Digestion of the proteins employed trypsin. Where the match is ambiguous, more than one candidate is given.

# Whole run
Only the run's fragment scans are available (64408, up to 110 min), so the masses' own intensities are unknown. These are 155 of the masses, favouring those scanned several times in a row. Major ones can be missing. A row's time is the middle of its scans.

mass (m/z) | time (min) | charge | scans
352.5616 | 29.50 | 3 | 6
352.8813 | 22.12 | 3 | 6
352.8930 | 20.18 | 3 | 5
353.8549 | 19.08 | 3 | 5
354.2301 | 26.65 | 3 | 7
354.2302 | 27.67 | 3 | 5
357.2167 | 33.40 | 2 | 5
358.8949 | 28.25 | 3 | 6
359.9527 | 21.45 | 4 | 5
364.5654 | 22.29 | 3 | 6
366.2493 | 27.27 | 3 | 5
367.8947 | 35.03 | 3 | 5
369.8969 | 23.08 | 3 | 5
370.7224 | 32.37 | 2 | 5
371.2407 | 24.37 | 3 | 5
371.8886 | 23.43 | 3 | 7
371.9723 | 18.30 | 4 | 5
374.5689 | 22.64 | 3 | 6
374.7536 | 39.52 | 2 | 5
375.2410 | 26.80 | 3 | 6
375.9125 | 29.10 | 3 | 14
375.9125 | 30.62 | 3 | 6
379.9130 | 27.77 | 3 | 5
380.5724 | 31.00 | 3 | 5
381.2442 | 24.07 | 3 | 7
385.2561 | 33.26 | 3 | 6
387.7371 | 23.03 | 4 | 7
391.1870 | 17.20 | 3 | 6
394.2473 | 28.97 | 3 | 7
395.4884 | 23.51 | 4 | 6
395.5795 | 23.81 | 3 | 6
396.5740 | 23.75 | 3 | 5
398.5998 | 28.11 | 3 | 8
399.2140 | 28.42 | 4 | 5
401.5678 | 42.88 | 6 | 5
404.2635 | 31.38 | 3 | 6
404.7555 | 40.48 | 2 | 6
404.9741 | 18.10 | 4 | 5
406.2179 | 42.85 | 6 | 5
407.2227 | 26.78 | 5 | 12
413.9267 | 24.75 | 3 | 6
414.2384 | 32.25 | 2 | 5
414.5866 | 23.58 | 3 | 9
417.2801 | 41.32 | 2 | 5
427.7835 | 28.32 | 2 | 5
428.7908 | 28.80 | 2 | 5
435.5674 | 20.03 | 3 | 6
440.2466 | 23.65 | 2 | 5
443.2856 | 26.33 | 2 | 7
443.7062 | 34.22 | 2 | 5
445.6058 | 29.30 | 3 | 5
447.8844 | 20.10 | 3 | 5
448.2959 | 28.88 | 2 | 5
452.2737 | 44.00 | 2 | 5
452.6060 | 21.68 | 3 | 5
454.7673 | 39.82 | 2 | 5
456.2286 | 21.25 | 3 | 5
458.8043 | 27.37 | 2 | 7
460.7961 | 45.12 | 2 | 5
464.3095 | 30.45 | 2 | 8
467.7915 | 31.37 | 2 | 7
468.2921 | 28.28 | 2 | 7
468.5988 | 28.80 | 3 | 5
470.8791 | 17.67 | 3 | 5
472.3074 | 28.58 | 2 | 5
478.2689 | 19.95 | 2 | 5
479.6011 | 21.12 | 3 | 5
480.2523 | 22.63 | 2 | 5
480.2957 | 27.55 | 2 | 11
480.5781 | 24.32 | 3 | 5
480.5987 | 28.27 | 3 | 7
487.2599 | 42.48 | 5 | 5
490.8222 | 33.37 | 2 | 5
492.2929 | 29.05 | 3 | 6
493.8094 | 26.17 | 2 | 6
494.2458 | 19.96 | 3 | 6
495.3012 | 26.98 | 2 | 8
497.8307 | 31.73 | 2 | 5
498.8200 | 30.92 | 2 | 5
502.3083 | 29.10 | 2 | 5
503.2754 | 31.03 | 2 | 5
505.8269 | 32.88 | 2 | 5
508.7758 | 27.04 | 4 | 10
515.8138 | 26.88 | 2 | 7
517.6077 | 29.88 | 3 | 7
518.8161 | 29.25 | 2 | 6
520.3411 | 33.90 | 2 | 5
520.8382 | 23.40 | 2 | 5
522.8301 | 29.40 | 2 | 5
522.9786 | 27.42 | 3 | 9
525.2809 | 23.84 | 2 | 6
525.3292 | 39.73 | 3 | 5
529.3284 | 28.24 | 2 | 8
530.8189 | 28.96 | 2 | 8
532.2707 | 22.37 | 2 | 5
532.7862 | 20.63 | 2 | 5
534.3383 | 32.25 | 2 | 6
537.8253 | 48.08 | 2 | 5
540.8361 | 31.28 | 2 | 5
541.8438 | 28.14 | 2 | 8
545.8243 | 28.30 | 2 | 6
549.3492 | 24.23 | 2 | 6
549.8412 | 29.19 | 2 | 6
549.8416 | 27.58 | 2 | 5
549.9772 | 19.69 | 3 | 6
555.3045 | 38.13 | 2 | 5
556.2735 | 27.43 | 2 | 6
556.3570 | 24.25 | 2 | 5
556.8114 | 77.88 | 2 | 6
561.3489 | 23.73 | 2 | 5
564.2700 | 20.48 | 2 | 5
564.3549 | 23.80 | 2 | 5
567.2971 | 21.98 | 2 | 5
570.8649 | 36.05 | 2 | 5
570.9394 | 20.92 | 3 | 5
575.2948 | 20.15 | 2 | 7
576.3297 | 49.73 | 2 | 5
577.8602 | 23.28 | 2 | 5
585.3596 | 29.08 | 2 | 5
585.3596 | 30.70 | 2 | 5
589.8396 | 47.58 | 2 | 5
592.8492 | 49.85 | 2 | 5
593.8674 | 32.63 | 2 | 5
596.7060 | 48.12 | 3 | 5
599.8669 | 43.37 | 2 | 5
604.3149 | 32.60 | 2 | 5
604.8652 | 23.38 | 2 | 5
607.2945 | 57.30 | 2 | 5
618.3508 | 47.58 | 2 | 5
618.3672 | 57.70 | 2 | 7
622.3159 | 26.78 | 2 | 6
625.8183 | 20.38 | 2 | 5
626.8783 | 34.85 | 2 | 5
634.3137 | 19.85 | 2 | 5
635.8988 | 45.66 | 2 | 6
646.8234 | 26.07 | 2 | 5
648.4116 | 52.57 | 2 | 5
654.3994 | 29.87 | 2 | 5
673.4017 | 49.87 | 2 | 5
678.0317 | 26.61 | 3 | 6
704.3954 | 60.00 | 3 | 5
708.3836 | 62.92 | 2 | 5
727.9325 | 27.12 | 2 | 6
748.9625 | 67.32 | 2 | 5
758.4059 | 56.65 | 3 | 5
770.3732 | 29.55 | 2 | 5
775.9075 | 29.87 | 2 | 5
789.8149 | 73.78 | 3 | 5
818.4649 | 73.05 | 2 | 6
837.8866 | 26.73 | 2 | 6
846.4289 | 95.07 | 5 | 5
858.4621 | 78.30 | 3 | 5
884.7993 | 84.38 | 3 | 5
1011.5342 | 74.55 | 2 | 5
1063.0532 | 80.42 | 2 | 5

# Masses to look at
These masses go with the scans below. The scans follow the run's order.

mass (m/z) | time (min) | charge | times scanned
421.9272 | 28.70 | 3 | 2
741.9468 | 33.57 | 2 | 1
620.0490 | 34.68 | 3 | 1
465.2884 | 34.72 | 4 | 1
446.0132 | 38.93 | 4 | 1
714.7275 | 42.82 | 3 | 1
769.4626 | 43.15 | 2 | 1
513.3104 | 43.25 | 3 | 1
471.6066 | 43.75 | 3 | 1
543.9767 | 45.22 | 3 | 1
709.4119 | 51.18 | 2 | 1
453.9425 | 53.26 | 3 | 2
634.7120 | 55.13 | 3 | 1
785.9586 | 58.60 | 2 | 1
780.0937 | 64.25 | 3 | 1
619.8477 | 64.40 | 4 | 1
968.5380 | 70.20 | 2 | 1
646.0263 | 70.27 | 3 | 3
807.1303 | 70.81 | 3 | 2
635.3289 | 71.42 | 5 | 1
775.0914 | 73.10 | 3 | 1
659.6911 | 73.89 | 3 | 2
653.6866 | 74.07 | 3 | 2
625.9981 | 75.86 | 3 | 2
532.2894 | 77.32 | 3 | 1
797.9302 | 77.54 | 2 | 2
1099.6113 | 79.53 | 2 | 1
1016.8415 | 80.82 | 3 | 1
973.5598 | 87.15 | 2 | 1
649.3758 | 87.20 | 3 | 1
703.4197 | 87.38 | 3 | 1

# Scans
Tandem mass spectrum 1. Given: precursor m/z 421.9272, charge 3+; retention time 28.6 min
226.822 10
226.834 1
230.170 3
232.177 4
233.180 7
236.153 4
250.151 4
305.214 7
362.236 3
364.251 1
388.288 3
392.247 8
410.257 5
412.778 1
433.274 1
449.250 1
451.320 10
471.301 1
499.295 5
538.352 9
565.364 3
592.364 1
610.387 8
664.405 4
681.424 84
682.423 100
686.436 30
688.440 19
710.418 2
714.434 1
Likeliest peptide: (+304.21)-GHVTGGK(+304.21) - 0.90
Fragment ions: 451.320 [y1], 565.364 [y3], 362.236 [b1], 499.295 [b2], 250.151 [b2²⁺], 471.301 [a2], 305.214 [cleaved tag]

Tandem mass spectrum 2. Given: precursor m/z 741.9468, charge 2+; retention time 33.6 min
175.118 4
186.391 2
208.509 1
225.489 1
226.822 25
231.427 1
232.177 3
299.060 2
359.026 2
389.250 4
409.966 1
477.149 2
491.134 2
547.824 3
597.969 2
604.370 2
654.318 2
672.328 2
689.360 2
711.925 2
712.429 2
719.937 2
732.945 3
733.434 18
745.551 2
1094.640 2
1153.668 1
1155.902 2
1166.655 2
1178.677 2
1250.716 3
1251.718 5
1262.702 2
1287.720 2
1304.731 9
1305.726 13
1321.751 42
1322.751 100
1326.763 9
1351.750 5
Likeliest peptide: (+304.21)-GK(+304.21)NGELTR - 0.90
Fragment ions: 175.118 [y1], 389.250 [y3], 689.360 [y6], 1094.640 [b5], 547.824 [b5²⁺], 604.370 [b6²⁺], 672.328 [y6-NH3], 732.945 [prec-H2O²⁺], 733.434 [prec-NH3²⁺]

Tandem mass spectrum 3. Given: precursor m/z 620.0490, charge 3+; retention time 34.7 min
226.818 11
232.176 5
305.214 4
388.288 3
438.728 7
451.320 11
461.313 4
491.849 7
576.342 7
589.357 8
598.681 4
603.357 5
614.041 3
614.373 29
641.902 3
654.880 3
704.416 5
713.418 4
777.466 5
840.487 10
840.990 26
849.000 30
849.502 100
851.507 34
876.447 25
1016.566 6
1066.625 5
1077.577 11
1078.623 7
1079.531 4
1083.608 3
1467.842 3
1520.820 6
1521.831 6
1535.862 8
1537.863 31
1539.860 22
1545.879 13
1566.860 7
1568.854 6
Likeliest peptide: (+304.21)-RDANDK(+304.21)VK(+304.21) - 0.99
Fragment ions: 451.320 [y1], 491.849 [y3²⁺], 641.902 [y6²⁺], 461.313 [b1], 576.342 [b2], 876.447 [b5], 438.728 [b5²⁺], 654.880 [b6²⁺], 704.416 [b7²⁺], 614.041 [prec-H2O³⁺], 614.373 [prec-NH3³⁺], 305.214 [cleaved tag]

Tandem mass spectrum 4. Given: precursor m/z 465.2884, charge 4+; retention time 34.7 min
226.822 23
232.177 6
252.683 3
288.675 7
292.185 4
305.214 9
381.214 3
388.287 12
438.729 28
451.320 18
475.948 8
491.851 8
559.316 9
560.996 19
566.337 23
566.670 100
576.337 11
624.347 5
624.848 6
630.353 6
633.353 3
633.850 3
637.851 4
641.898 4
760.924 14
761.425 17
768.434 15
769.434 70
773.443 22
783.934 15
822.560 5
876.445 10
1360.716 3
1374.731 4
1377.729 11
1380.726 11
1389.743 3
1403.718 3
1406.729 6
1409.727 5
The same neutral mass as scan 3, at another charge and at about the same time. Recurring here: that scan's b2, b5, b5²⁺, y1, y3²⁺ and y6²⁺.
Likeliest peptide: (+304.21)-RDANDK(+304.21)VK(+304.21) - 0.99
Fragment ions: 451.320 [y1], 491.851 [y3²⁺], 641.898 [y6²⁺], 576.337 [b2], 288.675 [b2²⁺], 761.425 [b4], 381.214 [b4²⁺], 876.445 [b5], 438.729 [b5²⁺], 559.316 [b2-NH3], 630.353 [b3-NH3], 305.214 [cleaved tag]

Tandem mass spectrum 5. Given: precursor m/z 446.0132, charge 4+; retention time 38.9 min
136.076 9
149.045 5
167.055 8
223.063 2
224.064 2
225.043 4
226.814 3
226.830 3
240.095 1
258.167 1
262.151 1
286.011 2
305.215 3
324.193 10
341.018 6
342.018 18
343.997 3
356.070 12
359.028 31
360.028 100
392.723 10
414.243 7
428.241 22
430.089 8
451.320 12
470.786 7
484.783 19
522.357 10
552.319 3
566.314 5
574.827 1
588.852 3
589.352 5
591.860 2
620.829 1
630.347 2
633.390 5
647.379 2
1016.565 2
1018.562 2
Likeliest peptide: (+304.21)-RADHALYQAK(+304.21) - 0.99
Fragment ions: 451.320 [y1], 522.357 [y2], 647.379 [b3], 324.193 [b3²⁺], 392.723 [b4²⁺], 262.151 [b4³⁺], 428.241 [b5²⁺], 484.783 [b6²⁺], 566.314 [b7²⁺], 630.347 [b8²⁺], 633.390 [y3-NH3], 258.167 [b2-NH3²⁺], 136.076 [imm(Y)], 305.215 [cleaved tag]

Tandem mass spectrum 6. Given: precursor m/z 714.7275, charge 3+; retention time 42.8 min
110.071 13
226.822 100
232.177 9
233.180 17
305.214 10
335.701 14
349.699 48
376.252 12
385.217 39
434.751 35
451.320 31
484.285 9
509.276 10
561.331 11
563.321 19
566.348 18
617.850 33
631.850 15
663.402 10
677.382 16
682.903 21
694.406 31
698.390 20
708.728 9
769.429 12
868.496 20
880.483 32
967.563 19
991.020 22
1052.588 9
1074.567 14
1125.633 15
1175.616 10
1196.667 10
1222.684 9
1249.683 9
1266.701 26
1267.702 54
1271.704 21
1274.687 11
Likeliest peptide: (+304.21)-QQHAVVTGHWQDK(+304.21) - 0.99
Fragment ions: 451.320 [y1], 566.348 [y2], 694.406 [y3], 880.483 [y4], 509.276 [y5²⁺], 1074.567 [y6], 1175.616 [y7], 1274.687 [y8], 561.331 [b2], 698.390 [b3], 349.699 [b3²⁺], 769.429 [b4], 385.217 [b4²⁺], 868.496 [b5], 434.751 [b5²⁺], 967.563 [b6], 484.285 [b6²⁺], 1125.633 [b8], 563.321 [b8²⁺], 631.850 [b9²⁺], 677.382 [y3-NH3], 708.728 [prec-H2O³⁺], 110.071 [imm(H)], 305.214 [cleaved tag]

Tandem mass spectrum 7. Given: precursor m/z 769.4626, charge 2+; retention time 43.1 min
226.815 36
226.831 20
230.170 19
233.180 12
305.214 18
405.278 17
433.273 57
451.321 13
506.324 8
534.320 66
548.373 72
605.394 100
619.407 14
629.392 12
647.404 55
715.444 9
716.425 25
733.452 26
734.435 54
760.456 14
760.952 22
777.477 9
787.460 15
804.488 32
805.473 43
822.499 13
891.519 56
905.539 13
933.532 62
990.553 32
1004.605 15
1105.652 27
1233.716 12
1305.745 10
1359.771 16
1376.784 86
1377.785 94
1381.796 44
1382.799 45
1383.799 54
Likeliest peptide: (+304.21)-QTISAQGPK(+304.21) - 0.99
Fragment ions: 451.321 [y1], 548.373 [y2], 605.394 [y3], 733.452 [y4], 804.488 [y5], 891.519 [y6], 1004.605 [y7], 1105.652 [y8], 433.273 [b1], 534.320 [b2], 647.404 [b3], 734.435 [b4], 805.473 [b5], 933.532 [b6], 990.553 [b7], 715.444 [y4-H2O], 629.392 [b3-H2O], 716.425 [b4-H2O], 787.460 [b5-H2O], 405.278 [a1], 506.324 [a2], 619.407 [a3], 777.477 [a5], 905.539 [a6], 760.456 [prec-H2O²⁺], 760.952 [prec-NH3²⁺], 305.214 [cleaved tag]

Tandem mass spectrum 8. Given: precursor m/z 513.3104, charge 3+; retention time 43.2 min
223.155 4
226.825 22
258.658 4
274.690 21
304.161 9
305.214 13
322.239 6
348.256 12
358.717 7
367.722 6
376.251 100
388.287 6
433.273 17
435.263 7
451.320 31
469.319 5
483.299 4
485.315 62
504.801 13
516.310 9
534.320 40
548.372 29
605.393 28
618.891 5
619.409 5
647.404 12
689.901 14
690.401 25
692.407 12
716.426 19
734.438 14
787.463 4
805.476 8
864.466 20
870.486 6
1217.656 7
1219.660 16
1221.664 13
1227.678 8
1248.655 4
The same neutral mass as scan 7, in a different charge state and at about the same time. The peaks in common include scan 7's b1, b2, b3, b4, b5, y1, y2 and y3.
Likeliest peptide: (+304.21)-QTISAQGPK(+304.21) - 0.99
Fragment ions: 451.320 [y1], 548.372 [y2], 274.690 [y2²⁺], 605.393 [y3], 433.273 [b1], 534.320 [b2], 647.404 [b3], 734.438 [b4], 805.476 [b5], 358.717 [y4-NH3²⁺], 516.310 [b2-H2O], 716.426 [b4-H2O], 787.463 [b5-H2O], 619.409 [a3], 305.214 [cleaved tag]

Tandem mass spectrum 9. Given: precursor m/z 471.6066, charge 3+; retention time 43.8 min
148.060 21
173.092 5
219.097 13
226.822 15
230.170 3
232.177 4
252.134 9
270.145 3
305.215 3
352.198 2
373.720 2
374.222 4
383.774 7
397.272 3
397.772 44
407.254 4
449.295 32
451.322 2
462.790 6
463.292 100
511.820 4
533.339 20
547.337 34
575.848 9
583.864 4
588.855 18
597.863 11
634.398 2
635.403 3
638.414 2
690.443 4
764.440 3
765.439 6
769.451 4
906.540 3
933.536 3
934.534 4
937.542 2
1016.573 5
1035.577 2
Likeliest peptide: (+304.21)-GK(+304.21)MPATAE - 0.99
Fragment ions: 148.060 [y1], 219.097 [y2], 397.772 [b2²⁺], 463.292 [b3²⁺], 511.820 [b4²⁺], 547.337 [b5²⁺], 597.863 [b6²⁺], 588.855 [b6-H2O²⁺], 173.092 [internal AT], 252.134 [internal PAT-H2O], 270.145 [internal PAT], 305.215 [cleaved tag]

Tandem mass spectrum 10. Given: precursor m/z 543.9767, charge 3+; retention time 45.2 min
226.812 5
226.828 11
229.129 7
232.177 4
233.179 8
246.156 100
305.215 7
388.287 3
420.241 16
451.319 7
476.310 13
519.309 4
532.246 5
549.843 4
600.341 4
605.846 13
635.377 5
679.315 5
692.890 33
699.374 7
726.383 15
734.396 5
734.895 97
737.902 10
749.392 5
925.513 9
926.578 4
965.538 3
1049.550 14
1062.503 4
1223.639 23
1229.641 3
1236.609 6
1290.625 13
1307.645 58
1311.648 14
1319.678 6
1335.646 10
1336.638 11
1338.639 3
Likeliest peptide: (+304.21)-DVK(+304.21)FGNDAR - 0.99
Fragment ions: 246.156 [y2], 532.246 [y5], 679.315 [y6], 605.846 [y8²⁺], 420.241 [b1], 519.309 [b2], 476.310 [b3²⁺], 549.843 [b4²⁺], 635.377 [b6²⁺], 692.890 [b7²⁺], 229.129 [y2-NH3], 305.215 [cleaved tag]

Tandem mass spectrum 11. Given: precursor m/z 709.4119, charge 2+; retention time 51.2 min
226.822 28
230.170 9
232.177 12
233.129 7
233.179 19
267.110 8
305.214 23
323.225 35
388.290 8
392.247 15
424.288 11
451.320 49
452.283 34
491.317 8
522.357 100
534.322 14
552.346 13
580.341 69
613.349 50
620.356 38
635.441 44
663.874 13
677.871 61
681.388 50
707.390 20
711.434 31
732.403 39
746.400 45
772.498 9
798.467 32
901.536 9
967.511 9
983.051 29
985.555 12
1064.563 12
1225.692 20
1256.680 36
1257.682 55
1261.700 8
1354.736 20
Likeliest peptide: (+304.21)-SIDSPYK(+304.21) - 0.95
Fragment ions: 451.320 [y1], 711.434 [y3], 798.467 [y4], 392.247 [b1], 620.356 [b3], 707.390 [b4], 967.511 [b6], 305.214 [cleaved tag]

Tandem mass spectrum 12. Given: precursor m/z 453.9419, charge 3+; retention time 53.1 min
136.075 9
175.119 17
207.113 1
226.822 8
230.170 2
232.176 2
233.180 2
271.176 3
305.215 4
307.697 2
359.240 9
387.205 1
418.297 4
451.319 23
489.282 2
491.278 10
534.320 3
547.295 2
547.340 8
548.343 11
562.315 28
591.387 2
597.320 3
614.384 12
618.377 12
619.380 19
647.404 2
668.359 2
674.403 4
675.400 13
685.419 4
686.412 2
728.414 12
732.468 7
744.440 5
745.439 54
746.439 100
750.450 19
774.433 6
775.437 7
Likeliest peptide: (+304.21)-GEALAYK(+304.21) - 0.95
Fragment ions: 451.319 [y1], 614.384 [y2], 307.697 [y2²⁺], 685.419 [y3], 491.278 [b2], 562.315 [b3], 675.400 [b4], 746.439 [b5], 534.320 [a3], 647.404 [a4], 136.075 [imm(Y)], 305.215 [cleaved tag]

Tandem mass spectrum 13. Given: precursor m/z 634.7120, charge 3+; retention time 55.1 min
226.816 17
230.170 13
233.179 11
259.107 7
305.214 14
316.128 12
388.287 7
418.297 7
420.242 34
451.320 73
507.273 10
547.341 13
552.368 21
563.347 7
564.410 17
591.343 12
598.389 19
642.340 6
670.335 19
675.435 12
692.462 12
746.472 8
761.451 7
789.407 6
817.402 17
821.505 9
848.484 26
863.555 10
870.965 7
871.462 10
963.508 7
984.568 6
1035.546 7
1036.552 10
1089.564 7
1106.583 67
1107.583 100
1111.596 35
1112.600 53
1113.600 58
Likeliest peptide: LEK(+304.21)AATYEQIK(+304.21) - 0.99
Fragment ions: 451.320 [y1], 692.462 [y3], 821.505 [y4], 984.568 [y5], 675.435 [b3], 746.472 [b4], 305.214 [cleaved tag]

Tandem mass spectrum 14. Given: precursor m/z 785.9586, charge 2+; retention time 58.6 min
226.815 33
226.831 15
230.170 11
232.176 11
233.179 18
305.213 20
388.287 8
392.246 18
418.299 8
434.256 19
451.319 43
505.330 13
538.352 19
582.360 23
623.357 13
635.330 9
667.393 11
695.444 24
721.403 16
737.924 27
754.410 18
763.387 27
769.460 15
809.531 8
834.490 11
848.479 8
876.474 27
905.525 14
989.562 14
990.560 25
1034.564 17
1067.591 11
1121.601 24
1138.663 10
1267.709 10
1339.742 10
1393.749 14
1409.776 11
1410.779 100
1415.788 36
Likeliest peptide: (+304.21)-ESNQILMK(+304.21) - 0.99
Fragment ions: 451.319 [y1], 582.360 [y2], 695.444 [y3], 434.256 [b1], 635.330 [b3], 763.387 [b4], 876.474 [b5], 989.562 [b6], 848.479 [a5], 305.213 [cleaved tag]

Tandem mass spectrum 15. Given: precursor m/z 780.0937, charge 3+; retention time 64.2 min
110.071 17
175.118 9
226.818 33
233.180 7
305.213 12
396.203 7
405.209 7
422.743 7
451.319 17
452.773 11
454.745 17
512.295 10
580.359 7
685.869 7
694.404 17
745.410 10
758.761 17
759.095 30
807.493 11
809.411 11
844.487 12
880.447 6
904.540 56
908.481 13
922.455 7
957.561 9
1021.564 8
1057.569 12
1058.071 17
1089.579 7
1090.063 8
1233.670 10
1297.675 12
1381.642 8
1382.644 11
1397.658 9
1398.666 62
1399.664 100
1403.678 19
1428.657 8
Likeliest peptide: (+304.21)-M(+15.99)QTQVLFEHPLNEK(+304.21) - 0.99
Fragment ions: 451.319 [y1], 580.359 [y2], 694.404 [y3], 807.493 [y4], 904.540 [y5], 452.773 [y5²⁺], 809.411 [b4], 908.481 [b5], 1021.564 [b6], 1297.675 [b8], 512.295 [y6-H2O²⁺], 745.410 [b4-CH4SO], 844.487 [b5-CH4SO], 957.561 [b6-CH4SO], 1233.670 [b8-CH4SO], 758.761 [prec-CH4SO³⁺], 110.071 [imm(H)], 305.213 [cleaved tag], 759.095 [prec-CH4SO³⁺ isotope]

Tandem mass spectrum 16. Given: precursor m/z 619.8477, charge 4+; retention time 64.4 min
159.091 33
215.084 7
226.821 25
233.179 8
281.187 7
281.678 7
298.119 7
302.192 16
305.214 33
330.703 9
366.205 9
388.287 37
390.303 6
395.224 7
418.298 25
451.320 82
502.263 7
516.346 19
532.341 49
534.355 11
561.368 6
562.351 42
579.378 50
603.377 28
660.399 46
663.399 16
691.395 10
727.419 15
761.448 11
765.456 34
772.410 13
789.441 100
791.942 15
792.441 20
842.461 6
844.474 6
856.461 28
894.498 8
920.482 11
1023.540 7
Likeliest peptide: (+304.21)-INAGEMTK(+304.21)EEWQK(+304.21) - 0.99
Fragment ions: 451.320 [y1], 579.378 [y2], 765.456 [y3], 894.498 [y4], 1023.540 [y5], 844.474 [y8²⁺], 418.298 [b1], 532.341 [b2], 603.377 [b3], 660.399 [b4], 789.441 [b5], 920.482 [b6], 727.419 [b8²⁺], 791.942 [b9²⁺], 856.461 [b10²⁺], 561.368 [y2-H2O], 562.351 [y2-NH3], 281.678 [y2-NH3²⁺], 772.410 [b5-NH3], 390.303 [a1], 761.448 [a5], 516.346 [internal TK(+304.21)-H2O], 534.355 [internal TK(+304.21)], 663.399 [internal TK(+304.21)E], 691.395 [internal K(+304.21)EE], 792.441 [internal TK(+304.21)EE], 159.091 [imm(W)], 305.214 [cleaved tag]

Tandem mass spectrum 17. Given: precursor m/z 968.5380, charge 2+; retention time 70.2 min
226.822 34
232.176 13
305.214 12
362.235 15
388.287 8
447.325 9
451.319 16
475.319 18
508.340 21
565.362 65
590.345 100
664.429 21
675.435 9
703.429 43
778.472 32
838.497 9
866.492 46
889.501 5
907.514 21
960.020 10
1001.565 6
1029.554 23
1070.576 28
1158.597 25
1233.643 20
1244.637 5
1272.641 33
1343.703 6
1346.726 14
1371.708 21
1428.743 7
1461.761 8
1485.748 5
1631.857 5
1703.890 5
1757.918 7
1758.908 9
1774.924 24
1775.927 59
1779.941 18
Likeliest peptide: (+304.21)-GIDIYYENVGGK(+304.21) - 0.99
Fragment ions: 451.319 [y1], 508.340 [y2], 565.362 [y3], 664.429 [y4], 778.472 [y5], 907.514 [y6], 1070.576 [y7], 1233.643 [y8], 1346.726 [y9], 1461.761 [y10], 362.235 [b1], 475.319 [b2], 590.345 [b3], 703.429 [b4], 866.492 [b5], 1029.554 [b6], 1158.597 [b7], 1272.641 [b8], 1371.708 [b9], 1485.748 [b11], 889.501 [y6-H2O], 447.325 [a2], 675.435 [a4], 838.497 [a5], 1001.565 [a6], 1244.637 [a8], 960.020 [prec-NH3²⁺], 305.214 [cleaved tag]

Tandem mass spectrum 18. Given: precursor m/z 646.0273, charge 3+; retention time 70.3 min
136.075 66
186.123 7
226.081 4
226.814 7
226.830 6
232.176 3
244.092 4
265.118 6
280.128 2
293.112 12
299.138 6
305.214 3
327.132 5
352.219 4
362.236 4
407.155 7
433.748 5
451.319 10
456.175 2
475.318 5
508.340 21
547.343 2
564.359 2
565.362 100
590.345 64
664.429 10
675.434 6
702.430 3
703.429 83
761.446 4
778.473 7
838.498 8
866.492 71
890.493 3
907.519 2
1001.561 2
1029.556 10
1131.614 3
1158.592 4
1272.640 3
Same neutral mass as scan 17, at another charge and at about the same time. Recurring here: that scan's b7, b8, y1, y2, y3, y4, y5 and y6.
Likeliest peptide: (+304.21)-GIDIYYENVGGK(+304.21) - 0.99
Fragment ions: 451.319 [y1], 508.340 [y2], 565.362 [y3], 664.429 [y4], 778.473 [y5], 907.519 [y6], 362.236 [b1], 475.318 [b2], 590.345 [b3], 703.429 [b4], 866.492 [b5], 1029.556 [b6], 1158.592 [b7], 1272.640 [b8], 761.446 [y5-NH3], 890.493 [y6-NH3], 675.434 [a4], 838.498 [a5], 1001.561 [a6], 226.081 [internal EN-H2O], 244.092 [internal EN], 265.118 [internal YE-CO], 293.112 [internal YE], 299.138 [internal YY-CO], 327.132 [internal YY], 407.155 [internal YEN], 456.175 [internal YYE], 136.075 [imm(Y)], 305.214 [cleaved tag]

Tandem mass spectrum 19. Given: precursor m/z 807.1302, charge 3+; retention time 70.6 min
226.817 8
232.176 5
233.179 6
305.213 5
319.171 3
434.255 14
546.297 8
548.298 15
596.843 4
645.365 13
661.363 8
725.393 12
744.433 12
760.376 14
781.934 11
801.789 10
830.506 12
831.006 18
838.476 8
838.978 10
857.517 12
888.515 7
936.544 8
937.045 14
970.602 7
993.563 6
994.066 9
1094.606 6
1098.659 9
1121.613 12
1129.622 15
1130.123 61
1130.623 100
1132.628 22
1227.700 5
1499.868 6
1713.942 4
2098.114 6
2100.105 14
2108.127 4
Likeliest peptide: (+304.21)-ENPDK(+304.21)EQLLVVNLSGR - 0.99
Fragment ions: 319.171 [y3], 546.297 [y5], 744.433 [y7], 857.517 [y8], 970.602 [y9], 1098.659 [y10], 1227.700 [y11], 830.506 [y12²⁺], 936.544 [y14²⁺], 993.563 [y15²⁺], 434.255 [b1], 548.298 [b2], 760.376 [b4], 596.843 [b5²⁺], 661.363 [b6²⁺], 725.393 [b7²⁺], 781.934 [b8²⁺], 838.476 [b9²⁺], 305.213 [cleaved tag], 831.006 [y12²⁺ isotope], 838.978 [b9²⁺ isotope], 937.045 [y14²⁺ isotope], 994.066 [y15²⁺ isotope]

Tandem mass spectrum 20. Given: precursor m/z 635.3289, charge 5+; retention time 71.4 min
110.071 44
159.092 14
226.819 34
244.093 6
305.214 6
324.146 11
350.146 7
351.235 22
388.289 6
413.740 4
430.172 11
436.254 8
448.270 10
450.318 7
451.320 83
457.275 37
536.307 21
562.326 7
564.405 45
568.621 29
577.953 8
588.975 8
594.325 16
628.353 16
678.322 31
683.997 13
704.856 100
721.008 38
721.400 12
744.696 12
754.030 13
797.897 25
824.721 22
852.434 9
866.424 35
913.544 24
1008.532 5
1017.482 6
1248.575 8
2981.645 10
Likeliest peptide: (+304.21)-MTGVTVDREDWHWDQVPDHLK(+304.21) - 0.99
Fragment ions: 451.320 [y1], 564.405 [y2], 351.235 [y3²⁺], 913.544 [y5], 457.275 [y5²⁺], 628.353 [y8²⁺], 588.975 [y11³⁺], 436.254 [b1], 594.325 [b3], 1008.532 [b7], 704.856 [b10²⁺], 797.897 [b11²⁺], 866.424 [b12²⁺], 577.953 [b12³⁺], 678.322 [b14³⁺], 721.008 [b15³⁺], 754.030 [b16³⁺], 824.721 [b18³⁺], 448.270 [y5-H2O²⁺], 562.326 [y7-NH3²⁺], 244.093 [internal DQ], 324.146 [internal WH], 350.146 [internal PDH], 430.172 [internal WDQ], 110.071 [imm(H)], 159.092 [imm(W)], 305.214 [cleaved tag]

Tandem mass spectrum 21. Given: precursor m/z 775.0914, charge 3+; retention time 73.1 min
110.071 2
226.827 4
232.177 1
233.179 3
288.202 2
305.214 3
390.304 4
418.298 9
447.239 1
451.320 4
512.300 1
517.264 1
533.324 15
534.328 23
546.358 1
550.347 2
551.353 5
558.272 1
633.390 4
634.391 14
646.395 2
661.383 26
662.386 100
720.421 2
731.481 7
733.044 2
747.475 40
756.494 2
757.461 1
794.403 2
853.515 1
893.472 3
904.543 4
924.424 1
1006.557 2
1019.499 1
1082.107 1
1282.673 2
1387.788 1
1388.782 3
Likeliest peptide: (+304.21)-MQ(+0.98)TQVLFEHPLNEK(+304.21) - 0.45 / (+304.21)-MQTQ(+0.98)VLFEHPLNEK(+304.21) - 0.40
The peaks do not settle the modification site.
Fragment ions (best match): 451.320 [y1], 904.543 [y5], 794.403 [b4], 893.472 [b5], 1006.557 [b6], 1282.673 [b8], 512.300 [y6-H2O²⁺], 110.071 [imm(H)], 305.214 [cleaved tag]

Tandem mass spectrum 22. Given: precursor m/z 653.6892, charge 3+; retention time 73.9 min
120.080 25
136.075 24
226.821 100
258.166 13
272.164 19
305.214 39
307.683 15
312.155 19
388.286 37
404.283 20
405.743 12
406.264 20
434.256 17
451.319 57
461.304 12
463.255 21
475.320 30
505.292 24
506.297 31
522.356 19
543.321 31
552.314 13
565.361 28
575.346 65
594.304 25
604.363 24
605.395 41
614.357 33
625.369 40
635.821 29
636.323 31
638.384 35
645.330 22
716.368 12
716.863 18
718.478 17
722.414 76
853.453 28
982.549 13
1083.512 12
Likeliest peptide: (+304.21)-VGNFMDDSAIT(-18.01)AK(+304.21) - 0.90
Fragment ions: 451.319 [y1], 522.356 [y2], 605.395 [y3], 718.478 [y4], 404.283 [b1], 461.304 [b2], 575.346 [b3], 722.414 [b4], 853.453 [b5], 1083.512 [b7], 120.080 [imm(F)], 305.214 [cleaved tag]

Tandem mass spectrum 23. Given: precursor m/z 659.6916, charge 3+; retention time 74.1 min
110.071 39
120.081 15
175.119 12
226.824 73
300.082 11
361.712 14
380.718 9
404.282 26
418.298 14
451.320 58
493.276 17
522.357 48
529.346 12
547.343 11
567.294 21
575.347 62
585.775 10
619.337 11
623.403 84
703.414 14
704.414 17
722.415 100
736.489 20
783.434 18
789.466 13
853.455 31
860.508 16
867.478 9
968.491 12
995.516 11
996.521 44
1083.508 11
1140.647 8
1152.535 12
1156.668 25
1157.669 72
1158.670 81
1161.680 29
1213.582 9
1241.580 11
Against scan 22, this peptide measures about 18.01 Da heavier. The peaks in common include that scan's b1, b3, b4, b5, b7, y1 and y2. Shifted by that mass: scan 22's y3 to 623.403, y4 to 736.489.
Likeliest peptide: (+304.21)-VGNFMDDSAITAK(+304.21) - 0.99
Fragment ions: 451.320 [y1], 522.357 [y2], 623.403 [y3], 736.489 [y4], 404.282 [b1], 575.347 [b3], 722.415 [b4], 853.455 [b5], 968.491 [b6], 1083.508 [b7], 1241.580 [b9], 1152.535 [b8-H2O], 1213.582 [a9], 120.081 [imm(F)]

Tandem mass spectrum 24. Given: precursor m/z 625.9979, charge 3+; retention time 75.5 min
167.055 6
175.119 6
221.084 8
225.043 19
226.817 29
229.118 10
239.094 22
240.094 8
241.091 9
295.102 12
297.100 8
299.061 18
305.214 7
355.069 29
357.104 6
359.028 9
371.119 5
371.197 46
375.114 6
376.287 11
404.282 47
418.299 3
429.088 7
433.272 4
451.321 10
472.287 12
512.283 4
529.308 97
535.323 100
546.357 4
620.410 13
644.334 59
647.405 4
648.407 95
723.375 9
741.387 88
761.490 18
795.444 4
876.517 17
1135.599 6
Likeliest peptide: (+304.21)-VMILDSGDPN(+0.98)GPLSR - 0.99
Fragment ions: 175.119 [y1], 472.287 [y4], 529.308 [y5], 644.334 [y6], 741.387 [y7], 371.197 [y7²⁺], 404.282 [b1], 535.323 [b2], 648.407 [b3], 761.490 [b4], 876.517 [b5], 1135.599 [b8], 512.283 [y5-NH3], 723.375 [y7-H2O], 376.287 [a1], 620.410 [a3], 229.118 [internal LD], 375.114 [internal DSGD], 305.214 [cleaved tag]

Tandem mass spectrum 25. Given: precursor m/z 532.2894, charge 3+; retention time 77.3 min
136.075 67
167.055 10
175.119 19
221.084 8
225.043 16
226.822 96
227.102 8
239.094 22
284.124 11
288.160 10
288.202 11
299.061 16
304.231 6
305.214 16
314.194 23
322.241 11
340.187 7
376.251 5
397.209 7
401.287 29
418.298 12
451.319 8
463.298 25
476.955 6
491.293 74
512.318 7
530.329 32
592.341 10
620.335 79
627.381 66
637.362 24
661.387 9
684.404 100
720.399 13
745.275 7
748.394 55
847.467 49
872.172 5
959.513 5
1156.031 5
Likeliest peptide: (+304.21)-WEQYGPELLR - 0.99
Fragment ions: 175.119 [y1], 288.202 [y2], 401.287 [y3], 530.329 [y4], 627.381 [y5], 314.194 [y5²⁺], 684.404 [y6], 847.467 [y7], 491.293 [b1], 620.335 [b2], 748.394 [b3], 512.318 [y4-H2O], 463.298 [a1], 592.341 [a2], 720.399 [a3], 227.102 [internal PE], 284.124 [internal GPE], 340.187 [internal PEL], 397.209 [internal GPEL], 136.075 [imm(Y)], 305.214 [cleaved tag]

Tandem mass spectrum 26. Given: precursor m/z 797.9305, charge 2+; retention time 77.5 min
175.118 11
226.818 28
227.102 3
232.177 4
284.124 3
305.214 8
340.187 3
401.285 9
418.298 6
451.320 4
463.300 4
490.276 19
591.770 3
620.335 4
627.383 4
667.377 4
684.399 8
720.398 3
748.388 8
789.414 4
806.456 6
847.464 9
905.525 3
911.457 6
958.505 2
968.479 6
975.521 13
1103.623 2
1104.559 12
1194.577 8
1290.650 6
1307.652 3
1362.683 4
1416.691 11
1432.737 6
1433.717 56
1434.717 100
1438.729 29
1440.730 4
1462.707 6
The same neutral mass as scan 25, at another charge and at about the same time. Recurring here: that scan's b2, b3, y1, y3, y5, y6 and y7.
Likeliest peptide: (+304.21)-WEQYGPELLR - 0.99
Fragment ions: 175.118 [y1], 401.285 [y3], 627.383 [y5], 684.399 [y6], 847.464 [y7], 975.521 [y8], 1104.559 [y9], 620.335 [b2], 748.388 [b3], 911.457 [b4], 968.479 [b5], 1194.577 [b7], 1307.652 [b8], 667.377 [y6-NH3], 958.505 [y8-NH3], 463.300 [a1], 720.398 [a3], 789.414 [prec-NH3²⁺], 284.124 [internal GPE], 340.187 [internal PEL], 305.214 [cleaved tag]

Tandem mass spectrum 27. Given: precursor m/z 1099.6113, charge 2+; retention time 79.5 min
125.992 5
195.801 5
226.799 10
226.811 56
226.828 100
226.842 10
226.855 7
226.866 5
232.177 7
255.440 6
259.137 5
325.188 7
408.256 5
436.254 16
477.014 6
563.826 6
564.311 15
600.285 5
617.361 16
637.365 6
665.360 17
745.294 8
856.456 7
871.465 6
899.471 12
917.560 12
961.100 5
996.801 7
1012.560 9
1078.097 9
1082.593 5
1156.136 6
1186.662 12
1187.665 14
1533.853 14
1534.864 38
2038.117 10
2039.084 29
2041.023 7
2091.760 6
Likeliest peptide: (+304.21)-MQTPHILIVEDELVTR - 0.90
Fragment ions: 617.361 [y5], 1186.662 [y10], 1533.853 [y13], 436.254 [b1], 564.311 [b2], 665.360 [b3], 899.471 [b5], 1012.560 [b6], 259.137 [y2-NH3], 408.256 [a1], 637.365 [a3], 1187.665 [y10 isotope]

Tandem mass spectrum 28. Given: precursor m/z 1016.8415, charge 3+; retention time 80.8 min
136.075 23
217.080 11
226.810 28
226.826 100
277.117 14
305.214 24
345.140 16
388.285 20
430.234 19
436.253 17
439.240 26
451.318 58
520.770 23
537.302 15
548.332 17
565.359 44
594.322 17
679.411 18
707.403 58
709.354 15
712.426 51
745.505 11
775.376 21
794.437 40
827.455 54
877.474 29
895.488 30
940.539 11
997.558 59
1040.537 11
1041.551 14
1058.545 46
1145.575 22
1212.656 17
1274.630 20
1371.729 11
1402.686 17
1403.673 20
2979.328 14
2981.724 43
Likeliest peptide: (+304.21)-MTGLSTYSEQFEGTSQGLDFNK(+304.21) - 0.99
Fragment ions: 451.318 [y1], 565.359 [y2], 712.426 [y3], 827.455 [y4], 940.539 [y5], 997.558 [y6], 1212.656 [y8], 436.253 [b1], 537.302 [b2], 594.322 [b3], 707.403 [b4], 794.437 [b5], 895.488 [b6], 1058.545 [b7], 1145.575 [b8], 1274.630 [b9], 1402.686 [b10], 548.332 [y2-NH3], 877.474 [b6-H2O], 1040.537 [b7-H2O], 679.411 [a4], 217.080 [internal SE], 277.117 [internal FE], 345.140 [internal SEQ], 136.075 [imm(Y)], 305.214 [cleaved tag]

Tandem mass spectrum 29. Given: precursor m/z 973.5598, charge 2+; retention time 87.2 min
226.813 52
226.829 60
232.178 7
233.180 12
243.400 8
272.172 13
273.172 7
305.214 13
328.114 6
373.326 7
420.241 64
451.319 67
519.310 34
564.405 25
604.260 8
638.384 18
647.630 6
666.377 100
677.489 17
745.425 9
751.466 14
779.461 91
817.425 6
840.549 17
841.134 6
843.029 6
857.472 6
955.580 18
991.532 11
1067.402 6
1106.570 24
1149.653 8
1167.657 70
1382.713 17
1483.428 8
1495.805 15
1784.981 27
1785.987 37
Likeliest peptide: (+304.21)-DVFLPDDYLIK(+304.21) - 0.99
Fragment ions: 451.319 [y1], 564.405 [y2], 677.489 [y3], 840.549 [y4], 955.580 [y5], 1167.657 [y7], 420.241 [b1], 519.310 [b2], 666.377 [b3], 779.461 [b4], 991.532 [b6], 1106.570 [b7], 1382.713 [b9], 1495.805 [b10], 1149.653 [y7-H2O], 638.384 [a3], 751.466 [a4], 328.114 [internal PDD], 604.260 [internal PDDYL], 305.214 [cleaved tag]

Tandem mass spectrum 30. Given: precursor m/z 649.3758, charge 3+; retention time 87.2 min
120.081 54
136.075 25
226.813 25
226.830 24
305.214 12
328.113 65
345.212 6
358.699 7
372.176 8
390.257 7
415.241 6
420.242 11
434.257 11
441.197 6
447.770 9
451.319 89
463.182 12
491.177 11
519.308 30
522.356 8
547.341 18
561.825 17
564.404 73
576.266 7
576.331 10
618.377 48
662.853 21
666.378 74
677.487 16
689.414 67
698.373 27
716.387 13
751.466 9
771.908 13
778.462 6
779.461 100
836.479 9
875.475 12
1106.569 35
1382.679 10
The same neutral mass as scan 29, at another charge and at about the same time. Shared peaks include scan 29's b1, b2, b3, b4, b7, y1, y2 and y3.
Likeliest peptide: (+304.21)-DVFLPDDYLIK(+304.21) - 0.99
Fragment ions: 451.319 [y1], 564.404 [y2], 677.487 [y3], 420.242 [b1], 519.308 [b2], 666.378 [b3], 779.461 [b4], 1106.569 [b7], 751.466 [a4], 328.113 [internal PDD], 441.197 [internal LPDD], 491.177 [internal PDDY], 120.081 [imm(F)], 136.075 [imm(Y)], 305.214 [cleaved tag]

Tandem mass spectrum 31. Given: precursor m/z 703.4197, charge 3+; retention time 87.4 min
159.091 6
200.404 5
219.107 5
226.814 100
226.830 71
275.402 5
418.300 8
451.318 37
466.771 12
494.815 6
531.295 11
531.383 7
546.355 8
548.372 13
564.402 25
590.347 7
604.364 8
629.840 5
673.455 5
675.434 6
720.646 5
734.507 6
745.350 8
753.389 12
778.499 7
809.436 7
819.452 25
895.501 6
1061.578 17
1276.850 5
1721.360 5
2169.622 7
Likeliest peptide: (+304.21)-LQASDLELAEGILK(+304.21) - 0.50 / (+304.21)-LQASDLEIAEGILK(+304.21) - 0.50
The sequence fits with Ile and with Leu.
Fragment ions (best match): 451.318 [y1], 564.402 [y2], 734.507 [y4], 418.300 [b1], 546.355 [b2], 819.452 [b5], 1061.578 [b7]

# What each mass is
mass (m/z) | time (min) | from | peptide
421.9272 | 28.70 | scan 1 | (+304.21)-GHVTGGK(+304.21)
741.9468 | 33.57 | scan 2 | (+304.21)-GK(+304.21)NGELTR
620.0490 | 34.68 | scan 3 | (+304.21)-RDANDK(+304.21)VK(+304.21)
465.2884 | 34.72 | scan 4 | (+304.21)-RDANDK(+304.21)VK(+304.21)
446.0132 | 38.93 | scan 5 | (+304.21)-RADHALYQAK(+304.21)
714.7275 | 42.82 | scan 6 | (+304.21)-QQHAVVTGHWQDK(+304.21)
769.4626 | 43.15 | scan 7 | (+304.21)-QTISAQGPK(+304.21)
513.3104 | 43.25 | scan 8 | (+304.21)-QTISAQGPK(+304.21)
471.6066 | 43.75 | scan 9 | (+304.21)-GK(+304.21)MPATAE
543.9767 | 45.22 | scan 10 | (+304.21)-DVK(+304.21)FGNDAR
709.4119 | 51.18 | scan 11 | (+304.21)-SIDSPYK(+304.21)
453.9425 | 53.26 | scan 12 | (+304.21)-GEALAYK(+304.21)
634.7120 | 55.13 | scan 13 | LEK(+304.21)AATYEQIK(+304.21)
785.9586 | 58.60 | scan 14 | (+304.21)-ESNQILMK(+304.21)
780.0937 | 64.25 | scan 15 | (+304.21)-M(+15.99)QTQVLFEHPLNEK(+304.21)
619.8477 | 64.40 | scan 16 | (+304.21)-INAGEMTK(+304.21)EEWQK(+304.21)
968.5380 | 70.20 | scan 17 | (+304.21)-GIDIYYENVGGK(+304.21)
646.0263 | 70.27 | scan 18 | (+304.21)-GIDIYYENVGGK(+304.21)
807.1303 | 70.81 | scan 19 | (+304.21)-ENPDK(+304.21)EQLLVVNLSGR
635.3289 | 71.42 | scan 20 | (+304.21)-MTGVTVDREDWHWDQVPDHLK(+304.21)
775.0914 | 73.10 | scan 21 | (+304.21)-MQ(+0.98)TQVLFEHPLNEK(+304.21) (only a guess)
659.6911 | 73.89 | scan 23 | (+304.21)-VGNFMDDSAITAK(+304.21)
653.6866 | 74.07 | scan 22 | (+304.21)-VGNFMDDSAIT(-18.01)AK(+304.21)
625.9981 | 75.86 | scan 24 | (+304.21)-VMILDSGDPN(+0.98)GPLSR
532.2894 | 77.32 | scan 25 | (+304.21)-WEQYGPELLR
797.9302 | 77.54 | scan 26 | (+304.21)-WEQYGPELLR
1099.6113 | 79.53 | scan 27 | (+304.21)-MQTPHILIVEDELVTR
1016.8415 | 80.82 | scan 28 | (+304.21)-MTGLSTYSEQFEGTSQGLDFNK(+304.21)
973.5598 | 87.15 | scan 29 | (+304.21)-DVFLPDDYLIK(+304.21)
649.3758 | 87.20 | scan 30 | (+304.21)-DVFLPDDYLIK(+304.21)
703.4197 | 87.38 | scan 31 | (+304.21)-LQASDLELAEGILK(+304.21) (I or L uncertain)